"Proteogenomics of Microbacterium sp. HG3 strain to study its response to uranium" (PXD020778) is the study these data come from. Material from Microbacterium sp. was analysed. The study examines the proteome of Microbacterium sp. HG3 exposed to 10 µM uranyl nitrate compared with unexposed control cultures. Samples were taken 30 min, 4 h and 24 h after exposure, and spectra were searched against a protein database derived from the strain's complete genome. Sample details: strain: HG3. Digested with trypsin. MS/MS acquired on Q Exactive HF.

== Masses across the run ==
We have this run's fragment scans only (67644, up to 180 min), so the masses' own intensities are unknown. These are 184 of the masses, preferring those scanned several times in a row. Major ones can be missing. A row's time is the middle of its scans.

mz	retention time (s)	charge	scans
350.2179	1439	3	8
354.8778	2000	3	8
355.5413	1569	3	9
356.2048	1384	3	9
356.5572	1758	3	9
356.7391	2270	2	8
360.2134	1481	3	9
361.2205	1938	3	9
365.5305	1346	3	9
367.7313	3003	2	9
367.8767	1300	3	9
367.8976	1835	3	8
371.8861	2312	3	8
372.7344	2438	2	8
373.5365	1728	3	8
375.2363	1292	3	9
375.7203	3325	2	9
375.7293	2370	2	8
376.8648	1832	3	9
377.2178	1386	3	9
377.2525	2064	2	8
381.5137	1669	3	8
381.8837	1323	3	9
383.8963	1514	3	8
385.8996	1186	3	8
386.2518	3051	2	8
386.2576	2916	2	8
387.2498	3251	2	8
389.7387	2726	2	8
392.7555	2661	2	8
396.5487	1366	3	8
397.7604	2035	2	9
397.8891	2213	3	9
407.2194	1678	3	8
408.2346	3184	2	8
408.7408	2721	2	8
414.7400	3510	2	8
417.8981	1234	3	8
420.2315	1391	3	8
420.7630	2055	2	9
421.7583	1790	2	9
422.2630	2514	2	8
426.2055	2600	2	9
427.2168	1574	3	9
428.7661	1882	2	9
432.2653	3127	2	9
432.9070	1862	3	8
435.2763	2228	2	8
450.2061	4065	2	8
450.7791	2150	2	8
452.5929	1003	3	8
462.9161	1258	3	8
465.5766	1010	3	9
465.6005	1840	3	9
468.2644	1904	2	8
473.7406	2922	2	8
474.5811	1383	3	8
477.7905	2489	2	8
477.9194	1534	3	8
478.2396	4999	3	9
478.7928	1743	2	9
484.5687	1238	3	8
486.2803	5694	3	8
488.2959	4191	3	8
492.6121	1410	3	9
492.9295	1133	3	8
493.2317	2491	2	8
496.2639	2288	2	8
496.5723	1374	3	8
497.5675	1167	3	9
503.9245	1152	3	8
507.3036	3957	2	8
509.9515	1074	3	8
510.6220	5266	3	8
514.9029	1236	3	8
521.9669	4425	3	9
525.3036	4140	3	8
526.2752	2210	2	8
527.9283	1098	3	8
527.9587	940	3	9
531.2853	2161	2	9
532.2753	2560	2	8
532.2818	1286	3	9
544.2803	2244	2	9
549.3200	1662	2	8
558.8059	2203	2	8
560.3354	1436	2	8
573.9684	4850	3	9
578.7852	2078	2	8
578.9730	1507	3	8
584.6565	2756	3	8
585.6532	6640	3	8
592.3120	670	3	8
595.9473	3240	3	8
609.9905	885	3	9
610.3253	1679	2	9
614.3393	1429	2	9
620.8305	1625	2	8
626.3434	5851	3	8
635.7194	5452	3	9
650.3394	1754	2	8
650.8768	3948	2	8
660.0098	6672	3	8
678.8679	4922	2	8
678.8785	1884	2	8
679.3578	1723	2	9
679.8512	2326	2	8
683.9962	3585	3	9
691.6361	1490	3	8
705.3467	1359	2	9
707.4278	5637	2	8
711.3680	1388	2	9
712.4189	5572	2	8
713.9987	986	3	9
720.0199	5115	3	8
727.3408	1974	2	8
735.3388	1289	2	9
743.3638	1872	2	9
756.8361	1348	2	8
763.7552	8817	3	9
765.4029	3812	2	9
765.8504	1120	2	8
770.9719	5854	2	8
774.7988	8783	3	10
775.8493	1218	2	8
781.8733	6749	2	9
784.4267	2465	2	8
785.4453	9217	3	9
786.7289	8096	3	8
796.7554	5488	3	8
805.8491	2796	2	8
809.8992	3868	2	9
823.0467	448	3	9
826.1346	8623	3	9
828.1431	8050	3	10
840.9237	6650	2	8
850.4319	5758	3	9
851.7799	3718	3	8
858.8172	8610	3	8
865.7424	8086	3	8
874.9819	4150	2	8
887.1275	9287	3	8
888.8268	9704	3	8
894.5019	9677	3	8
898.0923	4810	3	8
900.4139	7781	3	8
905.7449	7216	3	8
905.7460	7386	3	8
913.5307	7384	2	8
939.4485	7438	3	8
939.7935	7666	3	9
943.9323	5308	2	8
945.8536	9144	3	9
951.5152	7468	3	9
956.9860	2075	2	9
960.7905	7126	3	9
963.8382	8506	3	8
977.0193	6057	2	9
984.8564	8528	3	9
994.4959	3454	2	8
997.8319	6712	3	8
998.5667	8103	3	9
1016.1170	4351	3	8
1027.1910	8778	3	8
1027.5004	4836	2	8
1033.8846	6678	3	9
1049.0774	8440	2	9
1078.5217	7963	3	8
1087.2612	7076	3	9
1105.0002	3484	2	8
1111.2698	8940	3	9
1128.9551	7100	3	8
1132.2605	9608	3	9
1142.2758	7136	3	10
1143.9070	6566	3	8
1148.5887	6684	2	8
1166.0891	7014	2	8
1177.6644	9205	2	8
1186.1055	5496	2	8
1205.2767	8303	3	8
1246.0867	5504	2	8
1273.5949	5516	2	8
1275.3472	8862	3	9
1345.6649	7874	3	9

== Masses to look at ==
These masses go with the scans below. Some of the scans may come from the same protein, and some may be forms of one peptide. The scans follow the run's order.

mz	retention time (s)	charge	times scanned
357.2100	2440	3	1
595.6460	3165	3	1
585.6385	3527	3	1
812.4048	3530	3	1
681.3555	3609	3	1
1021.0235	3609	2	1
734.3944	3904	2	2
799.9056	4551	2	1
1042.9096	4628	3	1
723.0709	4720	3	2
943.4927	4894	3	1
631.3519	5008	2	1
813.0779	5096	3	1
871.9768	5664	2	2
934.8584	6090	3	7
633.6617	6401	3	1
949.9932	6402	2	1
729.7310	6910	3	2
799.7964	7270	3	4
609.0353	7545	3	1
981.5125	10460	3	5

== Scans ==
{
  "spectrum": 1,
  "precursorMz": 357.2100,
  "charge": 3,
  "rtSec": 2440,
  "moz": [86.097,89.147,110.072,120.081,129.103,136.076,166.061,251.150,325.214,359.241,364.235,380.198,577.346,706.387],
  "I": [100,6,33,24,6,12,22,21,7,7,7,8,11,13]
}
Candidates:
- LIHEFAARI (toss-up, 45%)
- LIHEFAARL (toss-up, 45%)
I/L variants: identical fragment masses.
Peak assignments (first sequence):
ion	m/z
y(3)	359.241
y(5)	577.346
y(6)	706.387
b(3)	364.235
internal IH	251.150
imm. L/I	86.097
imm. H	110.072
imm. F	120.081

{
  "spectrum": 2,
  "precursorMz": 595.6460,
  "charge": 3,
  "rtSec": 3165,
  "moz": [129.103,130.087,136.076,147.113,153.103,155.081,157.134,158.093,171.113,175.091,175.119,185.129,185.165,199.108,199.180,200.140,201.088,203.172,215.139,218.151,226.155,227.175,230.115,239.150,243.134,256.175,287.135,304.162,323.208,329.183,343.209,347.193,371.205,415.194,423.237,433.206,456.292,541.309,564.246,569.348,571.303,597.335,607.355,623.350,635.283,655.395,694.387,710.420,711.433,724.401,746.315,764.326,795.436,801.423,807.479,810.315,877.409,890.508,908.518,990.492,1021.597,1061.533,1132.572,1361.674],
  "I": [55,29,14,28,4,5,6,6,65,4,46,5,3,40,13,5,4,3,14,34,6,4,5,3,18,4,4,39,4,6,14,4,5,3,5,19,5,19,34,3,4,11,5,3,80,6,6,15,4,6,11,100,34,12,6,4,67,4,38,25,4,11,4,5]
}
Candidates:
- TPPKTQAALLEAMEER (near certain, 99%)
Source protein: MoxR family ATPase (F6W70_05950, A0AAD3X435, Microbacterium maritypicum)
Peak assignments:
ion	m/z
y(1)	175.119
y(2)	304.162
y(3)	433.206
y(4)	564.246
y(5)	635.283
y(6)	764.326
y(7)	877.409
y(8)	990.492
y(9)	1061.533
y(10)	1132.572
y(12)	1361.674
b(2)	199.108
b(7)	724.401
b(8)	795.436
b(9)	908.518
b(10)	1021.597
y(1)-NH3	158.093
y(2)-NH3	287.135
y(3)-H2O	415.194
y(6)-H2O	746.315
b(9)-H2O	890.508
a(2)	171.113
internal AL-CO	157.134
internal AL	185.129
internal LL-CO	199.180
internal EA	201.088
internal LE-CO	215.139
internal PK	226.155
internal LL	227.175
internal TQ	230.115
internal LE	243.134
internal PPK	323.208
internal PKTQAA	597.335
internal PPKTQA	623.350

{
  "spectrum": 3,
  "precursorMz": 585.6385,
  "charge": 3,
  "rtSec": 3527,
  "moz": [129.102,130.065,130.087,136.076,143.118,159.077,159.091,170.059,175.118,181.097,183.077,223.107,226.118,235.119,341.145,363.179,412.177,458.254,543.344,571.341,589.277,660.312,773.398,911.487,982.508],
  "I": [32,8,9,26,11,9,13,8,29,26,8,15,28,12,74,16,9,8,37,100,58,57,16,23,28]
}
Candidates:
- RMGLLPQDAIAPEGMR (near certain, 99%)
Source protein: ABC transporter ATP-binding protein (PWF71_01600, A0AAJ6AQL0, Microbacterium maritypicum)
Peak assignments:
ion	m/z
y(1)	175.118
y(3)	363.179
y(5)	589.277
y(6)	660.312
y(7)	773.398
b(4)	458.254
b(5)	571.341
b(8)	911.487
b(9)	982.508
a(5)	543.344
internal PQ	226.118
internal PQD	341.145

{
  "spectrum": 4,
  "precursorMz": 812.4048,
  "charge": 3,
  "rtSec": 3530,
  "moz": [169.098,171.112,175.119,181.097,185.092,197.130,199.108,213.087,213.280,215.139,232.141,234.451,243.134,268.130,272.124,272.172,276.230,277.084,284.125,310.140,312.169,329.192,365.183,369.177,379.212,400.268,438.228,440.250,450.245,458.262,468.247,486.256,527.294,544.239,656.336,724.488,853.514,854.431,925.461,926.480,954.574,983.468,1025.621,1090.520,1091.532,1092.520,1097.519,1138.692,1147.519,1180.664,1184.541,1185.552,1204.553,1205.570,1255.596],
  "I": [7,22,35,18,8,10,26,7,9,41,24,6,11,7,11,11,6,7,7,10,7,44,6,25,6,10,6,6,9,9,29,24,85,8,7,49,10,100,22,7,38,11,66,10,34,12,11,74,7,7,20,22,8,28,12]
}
Candidates:
- EITGPTSPAALAAASNEPTEPTPGR (near certain, 99%)
Peak assignments:
ion	m/z
y(1)	175.119
y(2)	232.141
y(3)	329.192
y(5)	527.294
y(6)	656.336
y(9)	983.468
y(10)	1097.519
y(11)	1184.541
y(12)	1255.596
b(2)	243.134
b(9)	854.431
b(10)	925.461
y(3)-NH3	312.169
a(2)	215.139
y(11) iso1	1185.552
Likely interfering peptide: AAEM(+15.99)GGPADDLEAFGR, 2+, precursor 811.86. Ions: b(3) 272.124, y(3) 379.212, y(4) 450.245, y(10) 1090.520, y(12) 1204.553

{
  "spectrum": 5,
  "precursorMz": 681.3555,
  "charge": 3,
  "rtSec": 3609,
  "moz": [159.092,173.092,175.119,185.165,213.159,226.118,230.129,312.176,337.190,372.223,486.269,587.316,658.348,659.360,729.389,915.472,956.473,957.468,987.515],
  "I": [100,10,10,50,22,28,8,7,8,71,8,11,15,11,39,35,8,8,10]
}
Candidates:
- VITNAEEAQVAWAATNPQK via the M+1 peak (very likely, 90%)
Peak assignments:
ion	m/z
y(3)	372.223
y(4)	486.269
y(5)	587.316
y(6)	658.348
y(7)	729.389
y(8)	915.472
b(2)	213.159
b(9)	956.473
a(2)	185.165
internal AT	173.092
internal PQ	226.118
imm. W	159.092
b(9) iso1	957.468

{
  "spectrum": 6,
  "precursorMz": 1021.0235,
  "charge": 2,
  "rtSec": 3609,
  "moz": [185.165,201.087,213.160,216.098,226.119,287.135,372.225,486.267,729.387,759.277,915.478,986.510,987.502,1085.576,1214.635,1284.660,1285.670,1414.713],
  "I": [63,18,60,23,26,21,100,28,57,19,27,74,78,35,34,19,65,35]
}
Candidates:
- VITNAEEAQVAWAATNPQK (very likely, 90%)
Peak assignments:
ion	m/z
y(3)	372.225
y(4)	486.267
y(7)	729.387
y(8)	915.478
y(9)	986.510
y(10)	1085.576
y(12)	1284.660
b(2)	213.160
a(2)	185.165
internal AE	201.087
internal TN	216.098
internal PQ	226.119
internal TNA	287.135

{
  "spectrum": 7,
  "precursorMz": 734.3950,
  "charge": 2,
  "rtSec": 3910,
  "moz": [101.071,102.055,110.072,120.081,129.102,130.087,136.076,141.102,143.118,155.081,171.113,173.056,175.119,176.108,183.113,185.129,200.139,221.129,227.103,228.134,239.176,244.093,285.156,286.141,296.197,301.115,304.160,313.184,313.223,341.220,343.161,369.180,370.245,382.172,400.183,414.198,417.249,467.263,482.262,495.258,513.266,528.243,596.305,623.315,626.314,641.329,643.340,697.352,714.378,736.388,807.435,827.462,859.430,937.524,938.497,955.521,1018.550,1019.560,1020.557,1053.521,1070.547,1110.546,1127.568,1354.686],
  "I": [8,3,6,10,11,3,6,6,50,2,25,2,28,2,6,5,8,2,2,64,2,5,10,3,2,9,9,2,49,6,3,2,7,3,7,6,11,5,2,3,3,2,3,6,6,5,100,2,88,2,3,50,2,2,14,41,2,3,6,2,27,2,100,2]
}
Candidates:
- LGGIGDQLAPEIER (near certain, 99%)
Peak assignments:
ion	m/z
y(1)	175.119
y(2)	304.160
y(3)	417.249
y(5)	643.340
y(6)	714.378
y(7)	827.462
y(8)	955.521
y(9)	1070.547
y(10)	1127.568
y(13)	1354.686
b(2)	171.113
b(3)	228.134
b(4)	341.220
b(6)	513.266
b(7)	641.329
y(5)-NH3	626.314
y(6)-NH3	697.352
y(8)-NH3	938.497
y(9)-NH3	1053.521
y(10)-NH3	1110.546
b(6)-H2O	495.258
b(7)-H2O	623.315
b(9)-H2O	807.435
a(2)	143.118
a(3)	200.139
a(4)	313.223
internal GD	173.056
internal LA	185.129
internal PE	227.103
internal DQ	244.093
internal GGIG	285.156
internal IGD	286.141
internal GDQ	301.115
internal GIGD	343.161
internal IGDQ	414.198
imm. Q	101.071
imm. E	102.055

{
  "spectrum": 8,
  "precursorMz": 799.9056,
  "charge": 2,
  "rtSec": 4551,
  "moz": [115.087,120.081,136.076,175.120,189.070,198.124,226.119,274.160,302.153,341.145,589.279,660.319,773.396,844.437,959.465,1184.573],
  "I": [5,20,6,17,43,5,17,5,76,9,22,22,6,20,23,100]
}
Against scan 3, this peptide measures about 156.10 Da lighter. Shared peaks include that scan's y(1), y(5), y(6) and y(7). Shifted by that mass: scan 3's b(4) to 302.153 (b(3) here).
Candidates:
- MGLLPQDAIAPEGMR (near certain, 99%)
Source protein: ABC transporter ATP-binding protein (PWF71_01600, A0AAJ6AQL0, Microbacterium maritypicum)
Peak assignments:
ion	m/z
y(1)	175.120
y(5)	589.279
y(6)	660.319
y(7)	773.396
y(8)	844.437
y(9)	959.465
y(11)	1184.573
b(2)	189.070
b(3)	302.153
a(3)	274.160
internal PQ-CO	198.124
internal PQ	226.119
internal PQD	341.145

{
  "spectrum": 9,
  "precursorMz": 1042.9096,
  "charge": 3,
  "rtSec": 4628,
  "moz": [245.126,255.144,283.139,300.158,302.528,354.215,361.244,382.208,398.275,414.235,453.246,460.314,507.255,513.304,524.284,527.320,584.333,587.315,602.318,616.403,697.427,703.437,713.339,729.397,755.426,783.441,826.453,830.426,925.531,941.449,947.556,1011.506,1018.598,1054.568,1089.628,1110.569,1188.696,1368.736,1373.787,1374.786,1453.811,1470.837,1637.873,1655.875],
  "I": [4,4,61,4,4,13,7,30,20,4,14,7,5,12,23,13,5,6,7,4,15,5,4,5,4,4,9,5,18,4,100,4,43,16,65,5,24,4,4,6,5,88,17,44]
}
Candidates:
- AVKVDAIEVEKADTSVPGQVAAPFSGVVTLK via the M+1 peak (near certain, 99%)
Peak assignments:
ion	m/z
y(3)	361.244
y(4)	460.314
y(6)	616.403
y(7)	703.437
y(9)	947.556
y(10)	1018.598
y(11)	1089.628
y(12)	1188.696
y(14)	1373.787
y(15)	1470.837
b(4)	398.275
b(5)	513.304
b(6)	584.333
b(7)	697.427
b(8)	826.453
b(9)	925.531
b(10)	1054.568
b(13)	1368.736
b(16)	1655.875
y(15)-NH3	1453.811
b(16)-H2O	1637.873
internal PF	245.126
internal PGQ	283.139
internal VPGQ	382.208
internal KVDA	414.235
internal PGQVA	453.246
internal PGQVAA	524.284
internal PFSGVV	587.315
y(14) iso1	1374.786

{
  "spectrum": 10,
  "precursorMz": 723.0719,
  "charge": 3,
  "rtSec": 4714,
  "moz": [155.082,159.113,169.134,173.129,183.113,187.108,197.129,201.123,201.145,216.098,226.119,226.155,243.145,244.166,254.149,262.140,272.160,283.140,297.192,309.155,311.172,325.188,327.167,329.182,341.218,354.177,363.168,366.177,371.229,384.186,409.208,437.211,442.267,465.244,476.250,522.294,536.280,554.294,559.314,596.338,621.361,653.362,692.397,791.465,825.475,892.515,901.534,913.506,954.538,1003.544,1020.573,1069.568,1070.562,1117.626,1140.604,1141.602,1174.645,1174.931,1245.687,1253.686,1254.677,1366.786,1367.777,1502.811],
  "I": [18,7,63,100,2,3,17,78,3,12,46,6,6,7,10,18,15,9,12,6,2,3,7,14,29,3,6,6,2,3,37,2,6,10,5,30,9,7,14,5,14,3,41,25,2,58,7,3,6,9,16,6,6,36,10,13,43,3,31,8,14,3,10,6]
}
Candidates:
- AGPVFTNILLADEINRTPPK via the M+1 peak (very likely, 90%)
Source protein: MoxR family ATPase (F6W70_05950, A0AAD3X435, Microbacterium maritypicum)
Peak assignments:
ion	m/z
y(2)	244.166
y(3)	341.218
y(4)	442.267
y(8)	954.538
y(9)	1069.568
y(10)	1140.604
y(11)	1253.686
b(3)	226.119
b(4)	325.188
y(2)-H2O	226.155
a(4)	297.192
y(10) iso1	1141.602

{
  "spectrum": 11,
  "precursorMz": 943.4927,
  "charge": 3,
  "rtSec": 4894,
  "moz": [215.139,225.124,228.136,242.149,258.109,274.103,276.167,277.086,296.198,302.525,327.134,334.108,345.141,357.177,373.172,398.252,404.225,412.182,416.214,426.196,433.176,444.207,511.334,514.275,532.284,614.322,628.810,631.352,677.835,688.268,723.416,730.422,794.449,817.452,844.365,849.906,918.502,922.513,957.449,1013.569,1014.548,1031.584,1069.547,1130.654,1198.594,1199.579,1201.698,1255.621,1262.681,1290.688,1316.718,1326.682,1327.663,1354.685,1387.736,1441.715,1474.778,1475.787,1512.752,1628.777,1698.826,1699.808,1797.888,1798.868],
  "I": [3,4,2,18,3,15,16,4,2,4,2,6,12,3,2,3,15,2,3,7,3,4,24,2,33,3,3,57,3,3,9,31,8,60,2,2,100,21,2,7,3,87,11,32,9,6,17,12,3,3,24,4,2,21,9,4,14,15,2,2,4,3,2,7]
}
Candidates:
- LQLRPDAQM(+15.99)EGVSADAVLTSVVQQTR (near certain, 99%)
Source protein: MoxR family ATPase (F6W70_05950, A0AAD3X435, Microbacterium maritypicum)
Peak assignments:
ion	m/z
y(2)	276.167
y(3)	404.225
y(4)	532.284
y(5)	631.352
y(6)	730.422
y(7)	817.452
y(8)	918.502
y(9)	1031.584
y(10)	1130.654
y(11)	1201.698
y(12)	1316.718
y(13)	1387.736
y(14)	1474.778
b(2)	242.149
b(4)	511.334
b(6)	723.416
b(7)	794.449
b(8)	922.513
b(9)	1069.547
b(10)	1198.594
b(11)	1255.621
b(12)	1354.685
b(12) 2+	677.835
b(13)	1441.715
b(14)	1512.752
b(16)	1698.826
b(16) 2+	849.906
b(17)	1797.888
b(25) 2+	1327.663
y(4)-H2O	514.275
y(5)-NH3	614.322
y(9)-H2O	1013.569
y(9)-NH3	1014.548
b(2)-NH3	225.124
b(12)-CH4SO	1290.688
a(12)	1326.682
internal LT	215.139
internal VQ	228.136
internal ADA	258.109
internal SAD	274.103
internal M(+15.99)E	277.086
internal M(+15.99)EG	334.108
internal SADA	345.141
internal ADAV	357.177
internal EGVS	373.172
internal QLR	398.252
internal PDAQ	412.182
internal M(+15.99)EGV	433.176
y(14) iso1	1475.787

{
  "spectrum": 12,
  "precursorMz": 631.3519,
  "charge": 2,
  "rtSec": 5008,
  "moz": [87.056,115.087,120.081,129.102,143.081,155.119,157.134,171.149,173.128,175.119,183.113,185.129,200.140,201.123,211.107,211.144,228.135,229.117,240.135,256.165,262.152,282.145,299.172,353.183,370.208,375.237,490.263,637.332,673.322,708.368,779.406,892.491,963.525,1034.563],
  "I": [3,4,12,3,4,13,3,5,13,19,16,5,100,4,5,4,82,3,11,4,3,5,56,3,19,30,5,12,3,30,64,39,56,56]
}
Candidates:
- NLAAIAAFDLSR (near certain, 99%)
Peak assignments:
ion	m/z
y(1)	175.119
y(2)	262.152
y(3)	375.237
y(4)	490.263
y(5)	637.332
y(6)	708.368
y(7)	779.406
y(8)	892.491
y(9)	963.525
y(10)	1034.563
b(2)	228.135
b(3)	299.172
b(4)	370.208
b(2)-NH3	211.107
b(3)-NH3	282.145
b(4)-NH3	353.183
a(1)	87.056
a(2)	200.140
internal AA-CO	115.087
internal AA	143.081
internal LA-CO	157.134
internal LS-CO	173.128
internal LS-H2O	183.113
internal LA	185.129
internal LS	201.123
internal DL	229.117
internal LAA	256.165
imm. F	120.081

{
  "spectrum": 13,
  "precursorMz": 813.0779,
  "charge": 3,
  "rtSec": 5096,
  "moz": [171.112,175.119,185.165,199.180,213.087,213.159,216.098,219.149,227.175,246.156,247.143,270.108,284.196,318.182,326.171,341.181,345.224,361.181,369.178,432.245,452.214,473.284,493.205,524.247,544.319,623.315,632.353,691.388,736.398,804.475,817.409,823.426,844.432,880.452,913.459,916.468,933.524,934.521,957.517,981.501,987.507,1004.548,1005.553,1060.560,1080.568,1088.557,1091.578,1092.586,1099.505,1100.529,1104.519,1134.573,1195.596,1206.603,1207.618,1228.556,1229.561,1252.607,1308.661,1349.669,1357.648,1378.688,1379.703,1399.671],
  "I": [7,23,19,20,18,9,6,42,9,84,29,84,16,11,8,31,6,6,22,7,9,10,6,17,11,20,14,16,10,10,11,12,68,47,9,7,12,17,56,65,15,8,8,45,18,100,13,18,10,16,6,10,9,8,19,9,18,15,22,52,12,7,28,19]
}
Candidates:
- RVQFTPDLMPGDVTGSLVYDAR (near certain, 99%)
Source protein: MoxR family ATPase (F6W70_05950, A0AAD3X435, Microbacterium maritypicum)
Peak assignments:
ion	m/z
y(1)	175.119
y(2)	246.156
y(3)	361.181
y(4)	524.247
y(5)	623.315
y(6)	736.398
y(7)	823.426
y(8)	880.452
y(9)	981.501
y(10)	1080.568
y(11)	1195.596
y(12)	1252.607
y(13)	1349.669
b(5)	632.353
b(7)	844.432
b(8)	957.517
b(9)	1088.557
b(12)	1357.648
a(9)	1060.560
internal LV-CO	185.165
internal PD	213.087
internal LV	213.159
internal PGD	270.108
internal PDL	326.171
internal PGDV	369.178
Likely interfering peptide: VFATDSAELFAGAGLR, 2+, precursor 812.92. Ions: b(2) 247.143, b(3) 318.182, y(3) 345.224, y(5) 473.284, y(6) 544.319, y(7) 691.388, y(8) 804.475, y(10) 1004.548, y(11) 1091.578, y(14) 1378.688

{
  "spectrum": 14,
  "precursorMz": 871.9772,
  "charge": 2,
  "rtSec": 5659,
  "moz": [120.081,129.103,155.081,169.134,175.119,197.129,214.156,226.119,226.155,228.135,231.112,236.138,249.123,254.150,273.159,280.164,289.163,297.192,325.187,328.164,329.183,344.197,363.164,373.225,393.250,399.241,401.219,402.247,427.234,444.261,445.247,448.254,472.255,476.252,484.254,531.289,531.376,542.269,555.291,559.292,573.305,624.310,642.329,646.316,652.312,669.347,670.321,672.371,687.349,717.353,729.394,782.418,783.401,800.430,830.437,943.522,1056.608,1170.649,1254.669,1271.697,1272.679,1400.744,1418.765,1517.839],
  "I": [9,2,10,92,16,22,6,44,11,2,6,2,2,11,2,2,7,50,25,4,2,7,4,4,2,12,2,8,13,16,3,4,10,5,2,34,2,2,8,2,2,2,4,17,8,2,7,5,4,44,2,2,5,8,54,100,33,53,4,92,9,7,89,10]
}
Candidates:
- AGPVFTNILLADEINR (near certain, 99%)
Source protein: MoxR family ATPase (F6W70_05950, A0AAD3X435, Microbacterium maritypicum)
Peak assignments:
ion	m/z
y(1)	175.119
y(2)	289.163
y(3)	402.247
y(4)	531.289
y(5)	646.316
y(6)	717.353
y(7)	830.437
y(8)	943.522
y(9)	1056.608
y(10)	1170.649
y(11)	1271.697
y(12)	1418.765
y(13)	1517.839
b(3)	226.119
b(4)	325.187
b(5)	472.255
b(6)	573.305
b(7)	687.349
b(8)	800.430
y(11)-NH3	1254.669
y(12)-H2O	1400.744
b(6)-H2O	555.291
b(7)-NH3	670.321
b(8)-H2O	782.418
b(8)-NH3	783.401
a(4)	297.192
a(5)	444.261
internal GP	155.081
internal PV-CO	169.134
internal PV	197.129
internal NI	228.135
internal FT-H2O	231.112
internal FT	249.123
internal GPV	254.150
internal TNI	329.183
internal PVF	344.197
internal FTN	363.164
internal GPVF	401.219
internal PVFT	445.247
internal FTNI	476.252
internal PVFTN	559.292
internal PVFTNI	672.371
imm. F	120.081

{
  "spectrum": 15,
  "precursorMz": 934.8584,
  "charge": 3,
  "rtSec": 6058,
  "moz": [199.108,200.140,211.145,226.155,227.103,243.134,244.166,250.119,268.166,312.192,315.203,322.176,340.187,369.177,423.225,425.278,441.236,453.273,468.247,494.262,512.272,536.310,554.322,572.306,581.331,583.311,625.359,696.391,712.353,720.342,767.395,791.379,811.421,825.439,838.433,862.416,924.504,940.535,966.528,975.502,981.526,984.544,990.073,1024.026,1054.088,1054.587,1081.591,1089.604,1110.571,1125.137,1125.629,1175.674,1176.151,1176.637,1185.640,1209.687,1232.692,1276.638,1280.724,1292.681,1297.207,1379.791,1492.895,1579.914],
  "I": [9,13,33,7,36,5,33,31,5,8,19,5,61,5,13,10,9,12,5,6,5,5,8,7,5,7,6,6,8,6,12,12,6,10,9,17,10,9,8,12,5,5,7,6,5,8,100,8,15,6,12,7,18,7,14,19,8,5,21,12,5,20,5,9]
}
Candidates:
- LPELTAAEVGELSIVAKPGLLEAADAPK (near certain, 99%)
Peak assignments:
ion	m/z
y(2)	244.166
y(3)	315.203
y(6)	572.306
y(10)	984.544
y(11)	1081.591
y(12)	1209.687
y(13)	1280.724
y(14)	1379.791
y(16)	1579.914
y(21) 2+	1054.088
y(22) 2+	1089.604
b(2)	211.145
b(3)	340.187
b(4)	453.273
b(5)	554.322
b(6)	625.359
b(7)	696.391
b(8)	825.439
b(9)	924.504
b(10)	981.526
b(11)	1110.571
y(2)-H2O	226.155
y(10)-H2O	966.528
b(3)-H2O	322.176
b(5)-H2O	536.310
b(13)-H2O	1292.681
a(3)	312.192
a(4)	425.278
internal PE-CO	199.108
internal AK	200.140
internal PE	227.103
internal EL	243.134
internal PGL	268.166
internal PELT	441.236
internal PELTA	512.272
internal PGLLEA	581.331
internal PELTAA	583.311
y(21) 2+ iso1	1054.587

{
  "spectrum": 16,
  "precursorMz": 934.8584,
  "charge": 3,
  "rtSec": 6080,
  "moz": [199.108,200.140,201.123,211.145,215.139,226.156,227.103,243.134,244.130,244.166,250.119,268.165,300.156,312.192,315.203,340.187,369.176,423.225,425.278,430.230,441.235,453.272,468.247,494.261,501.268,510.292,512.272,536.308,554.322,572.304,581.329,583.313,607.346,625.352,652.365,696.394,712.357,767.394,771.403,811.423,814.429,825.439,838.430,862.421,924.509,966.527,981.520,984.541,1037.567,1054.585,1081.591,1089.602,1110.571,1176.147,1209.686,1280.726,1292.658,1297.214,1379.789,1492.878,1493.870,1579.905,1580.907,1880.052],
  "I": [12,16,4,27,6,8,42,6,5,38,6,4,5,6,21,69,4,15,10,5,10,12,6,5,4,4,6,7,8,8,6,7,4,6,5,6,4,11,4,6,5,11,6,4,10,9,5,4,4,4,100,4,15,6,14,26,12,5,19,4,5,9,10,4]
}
Same precursor as scan 15 and at about the same time. The peaks in common include that scan's y(6), y(10), y(11), y(12), y(13), y(14), y(16) and y(22) 2+.
Candidates:
- LPELTAAEVGELSIVAKPGLLEAADAPK (near certain, 99%)
Peak assignments:
ion	m/z
y(2)	244.166
y(3)	315.203
y(4)	430.230
y(5)	501.268
y(6)	572.304
y(8)	814.429
y(10)	984.541
y(11)	1081.591
y(12)	1209.686
y(13)	1280.726
y(14)	1379.789
y(15)	1492.878
y(16)	1579.905
y(22) 2+	1089.602
b(2)	211.145
b(3)	340.187
b(4)	453.272
b(5)	554.322
b(6)	625.352
b(7)	696.394
b(8)	825.439
b(9)	924.509
b(10)	981.520
b(11)	1110.571
y(2)-H2O	226.156
y(10)-H2O	966.527
b(5)-H2O	536.308
b(6)-H2O	607.346
a(3)	312.192
a(4)	425.278
internal PE-CO	199.108
internal AK	200.140
internal LS	201.123
internal LT	215.139
internal PE	227.103
internal EL	243.134
internal TAA	244.130
internal PGL	268.165
internal AEV	300.156
internal PELT	441.235
internal PGLLE	510.292
internal PELTA	512.272
internal PGLLEA	581.329
internal PELTAA	583.313
y(15) iso1	1493.870
y(16) iso1	1580.907

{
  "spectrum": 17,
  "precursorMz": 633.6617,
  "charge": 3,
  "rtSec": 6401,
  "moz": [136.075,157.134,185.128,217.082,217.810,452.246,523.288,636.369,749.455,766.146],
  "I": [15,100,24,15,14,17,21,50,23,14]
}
Candidates:
- ALDSEGFTDTLLLAYAAK (very likely, 90%)
Peak assignments:
ion	m/z
y(4)	452.246
y(5)	523.288
y(6)	636.369
y(7)	749.455
b(2)	185.128
a(2)	157.134
internal SE	217.082
imm. Y	136.075

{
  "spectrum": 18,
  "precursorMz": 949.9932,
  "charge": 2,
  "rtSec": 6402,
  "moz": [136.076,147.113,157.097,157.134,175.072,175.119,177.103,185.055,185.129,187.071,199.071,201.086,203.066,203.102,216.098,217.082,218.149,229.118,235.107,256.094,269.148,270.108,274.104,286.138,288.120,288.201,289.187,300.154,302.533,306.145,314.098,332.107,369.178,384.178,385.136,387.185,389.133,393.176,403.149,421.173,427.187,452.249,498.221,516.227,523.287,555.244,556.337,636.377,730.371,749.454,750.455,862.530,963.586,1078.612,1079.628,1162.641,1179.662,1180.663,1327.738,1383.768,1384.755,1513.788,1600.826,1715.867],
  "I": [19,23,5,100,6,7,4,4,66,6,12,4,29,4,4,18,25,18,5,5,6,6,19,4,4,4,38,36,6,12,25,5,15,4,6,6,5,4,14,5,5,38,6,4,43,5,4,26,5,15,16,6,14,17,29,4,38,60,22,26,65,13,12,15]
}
The same neutral mass as scan 17, in a different charge state and at about the same time. Shared peaks include that scan's b(2), y(4), y(5), y(6) and y(7).
Candidates:
- ALDSEGFTDTLLLAYAAK (near certain, 99%)
Peak assignments:
ion	m/z
y(1)	147.113
y(2)	218.149
y(3)	289.187
y(4)	452.249
y(5)	523.287
y(6)	636.377
y(7)	749.454
y(8)	862.530
y(9)	963.586
y(10)	1078.612
y(11)	1179.662
b(2)	185.129
b(3)	300.154
b(4)	387.185
b(5)	516.227
y(11)-NH3	1162.641
b(4)-H2O	369.178
b(5)-H2O	498.221
b(6)-H2O	555.244
a(2)	157.134
internal DS-CO	175.072
internal DS-H2O	185.055
internal EG	187.071
internal SE-H2O	199.071
internal DS	203.066
internal SE	217.082
internal LD	229.118
internal AY	235.107
internal SEG-H2O	256.094
internal SEG	274.104
internal GFT	306.145
internal DSE-H2O	314.098
internal DSE	332.107
internal SEGF	421.173
imm. Y	136.076

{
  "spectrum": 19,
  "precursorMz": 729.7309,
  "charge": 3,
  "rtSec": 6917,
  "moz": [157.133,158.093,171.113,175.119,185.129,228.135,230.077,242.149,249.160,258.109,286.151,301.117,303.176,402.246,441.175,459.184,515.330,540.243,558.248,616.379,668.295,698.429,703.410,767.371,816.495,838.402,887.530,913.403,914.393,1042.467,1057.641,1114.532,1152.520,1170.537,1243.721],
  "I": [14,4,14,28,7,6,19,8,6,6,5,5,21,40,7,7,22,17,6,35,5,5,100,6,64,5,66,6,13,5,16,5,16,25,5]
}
Candidates:
- VAAVSFTGGPTTGDAIARLVGAR (very likely, 85%)
- something unlisted (long shot, 15%)
Peak assignments:
ion	m/z
y(1)	175.119
y(3)	303.176
y(4)	402.246
y(5)	515.330
b(2)	171.113
b(3)	242.149
y(1)-NH3	158.093
y(3)-NH3	286.151
internal VGA	228.135

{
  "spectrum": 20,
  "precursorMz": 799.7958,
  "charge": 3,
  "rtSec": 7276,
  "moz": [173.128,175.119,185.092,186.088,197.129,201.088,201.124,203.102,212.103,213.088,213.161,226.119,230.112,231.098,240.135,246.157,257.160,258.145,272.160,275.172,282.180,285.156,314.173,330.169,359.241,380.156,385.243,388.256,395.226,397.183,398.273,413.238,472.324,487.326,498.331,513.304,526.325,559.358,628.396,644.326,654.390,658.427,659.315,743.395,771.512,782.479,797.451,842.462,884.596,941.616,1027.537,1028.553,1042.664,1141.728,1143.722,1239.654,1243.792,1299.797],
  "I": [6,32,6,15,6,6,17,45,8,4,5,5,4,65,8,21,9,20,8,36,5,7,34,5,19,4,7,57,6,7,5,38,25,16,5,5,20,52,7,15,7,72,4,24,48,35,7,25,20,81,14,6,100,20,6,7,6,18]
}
Candidates:
- TEVDKAVVGQAGTVTGLLVSLLAR (near certain, 99%)
Source protein: MoxR family ATPase (F6W70_05950, A0AAD3X435, Microbacterium maritypicum)
Peak assignments:
ion	m/z
y(1)	175.119
y(2)	246.157
y(3)	359.241
y(4)	472.324
y(5)	559.358
y(6)	658.427
y(7)	771.512
y(8)	884.596
y(9)	941.616
y(10)	1042.664
y(11)	1141.728
y(13)	1299.797
b(2)	231.098
b(3)	330.169
b(6)	644.326
b(7)	743.395
b(8)	842.462
b(10)	1027.537
b(2)-H2O	213.088
a(2)	203.102
internal TV-CO	173.128
internal GQ	186.088
internal TV	201.124
internal AGT-H2O	212.103
internal LV	213.161
internal AGT	230.112
internal GTV-H2O	240.135
internal GTV	258.145
internal TGL	272.160
internal VGQ	285.156
internal TGLL	385.243

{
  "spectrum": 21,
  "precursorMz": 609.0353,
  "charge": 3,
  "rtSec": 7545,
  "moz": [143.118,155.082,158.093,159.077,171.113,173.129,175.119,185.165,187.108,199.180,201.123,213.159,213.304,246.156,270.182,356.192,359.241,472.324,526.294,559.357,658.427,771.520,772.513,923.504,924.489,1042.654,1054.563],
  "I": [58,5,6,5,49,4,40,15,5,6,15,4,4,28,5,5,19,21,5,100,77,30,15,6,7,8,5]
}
Compared with scan 20, this peptide measures about 572.28 Da lighter. Shared peaks include scan 20's y(1), y(2), y(3), y(4), y(5), y(6) and y(10). Moved by the same mass: scan 20's b(7) to 171.113 (b(2) here), b(8) to 270.182 (b(3) here).
Candidates:
- AVVGQAGTVTGLLVSLLAR (near certain, 99%)
Source protein: MoxR family ATPase (F6W70_05950, A0AAD3X435, Microbacterium maritypicum)
Peak assignments:
ion	m/z
y(1)	175.119
y(2)	246.156
y(3)	359.241
y(4)	472.324
y(5)	559.357
y(6)	658.427
y(10)	1042.654
b(2)	171.113
b(3)	270.182
b(6)	526.294
y(1)-NH3	158.093
b(11)-H2O	923.504
a(2)	143.118
internal GT	159.077
internal TV-CO	173.129
internal LV-CO	185.165
internal VS	187.108
internal TV	201.123
internal LV	213.159
internal VGQA	356.192

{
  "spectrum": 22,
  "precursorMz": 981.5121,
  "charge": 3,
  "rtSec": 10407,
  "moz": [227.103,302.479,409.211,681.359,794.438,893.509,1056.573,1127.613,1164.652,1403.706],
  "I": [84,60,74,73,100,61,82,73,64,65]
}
Candidates:
- DLPESIVIVGAGAIGM(+15.99)EFAYVLTNYGVK (toss-up, 60%)
- something unlisted (toss-up, 40%)
Peak assignments:
ion	m/z
y(6)	681.359
y(7)	794.438
y(8)	893.509
y(9)	1056.573
y(10)	1127.613
y(12)	1403.706
internal PE	227.103

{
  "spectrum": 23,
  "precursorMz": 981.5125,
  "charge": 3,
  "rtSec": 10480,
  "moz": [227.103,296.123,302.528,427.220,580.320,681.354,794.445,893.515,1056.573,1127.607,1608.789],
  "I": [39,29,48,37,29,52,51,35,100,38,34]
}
Candidates:
- DLPESIVIVGAGAIGM(+15.99)EFAYVLTNYGVK (toss-up, 60%)
- something unlisted (toss-up, 40%)
Peak assignments:
ion	m/z
y(5)	580.320
y(6)	681.354
y(7)	794.445
y(8)	893.515
y(9)	1056.573
y(10)	1127.607
internal PE	227.103
internal LPES	427.220

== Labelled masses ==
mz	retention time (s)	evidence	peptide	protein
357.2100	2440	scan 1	LIHEFAARI (I or L uncertain)	-
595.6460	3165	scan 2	TPPKTQAALLEAMEER	MoxR family ATPase (A0AAD3X435)
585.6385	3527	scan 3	RMGLLPQDAIAPEGMR	ABC transporter ATP-binding protein (A0AAJ6AQL0)
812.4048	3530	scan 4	EITGPTSPAALAAASNEPTEPTPGR	-
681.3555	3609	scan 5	VITNAEEAQVAWAATNPQK via the M+1 peak	-
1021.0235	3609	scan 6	VITNAEEAQVAWAATNPQK	-
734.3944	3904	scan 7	LGGIGDQLAPEIER	-
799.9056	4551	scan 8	MGLLPQDAIAPEGMR	ABC transporter ATP-binding protein (A0AAJ6AQL0)
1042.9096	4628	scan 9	AVKVDAIEVEKADTSVPGQVAAPFSGVVTLK via the M+1 peak	-
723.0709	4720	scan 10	AGPVFTNILLADEINRTPPK via the M+1 peak	MoxR family ATPase (A0AAD3X435)
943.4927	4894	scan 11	LQLRPDAQM(+15.99)EGVSADAVLTSVVQQTR	MoxR family ATPase (A0AAD3X435)
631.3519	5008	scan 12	NLAAIAAFDLSR	-
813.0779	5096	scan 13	RVQFTPDLMPGDVTGSLVYDAR	MoxR family ATPase (A0AAD3X435)
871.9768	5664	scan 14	AGPVFTNILLADEINR	MoxR family ATPase (A0AAD3X435)
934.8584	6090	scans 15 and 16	LPELTAAEVGELSIVAKPGLLEAADAPK	-
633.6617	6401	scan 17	ALDSEGFTDTLLLAYAAK	-
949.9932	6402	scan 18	ALDSEGFTDTLLLAYAAK	-
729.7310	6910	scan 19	VAAVSFTGGPTTGDAIARLVGAR	-
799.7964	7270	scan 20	TEVDKAVVGQAGTVTGLLVSLLAR	MoxR family ATPase (A0AAD3X435)
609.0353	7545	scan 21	AVVGQAGTVTGLLVSLLAR	MoxR family ATPase (A0AAD3X435)
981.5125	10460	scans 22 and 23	DLPESIVIVGAGAIGM(+15.99)EFAYVLTNYGVK (uncertain)	-

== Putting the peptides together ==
- Scans 2, 10, 11, 13, 14, 20 and 21: 7 peptides of MoxR family ATPase (F6W70_05950, A0AAD3X435, Microbacterium maritypicum). These scans cover residues 22-45, 75-96, 104-135 and 295-320 of its 323 residues.
- Scans 3 and 8: 2 peptides of ABC transporter ATP-binding protein (PWF71_01600, A0AAJ6AQL0, Microbacterium maritypicum). These scans cover residues 82-97 of its 260 residues.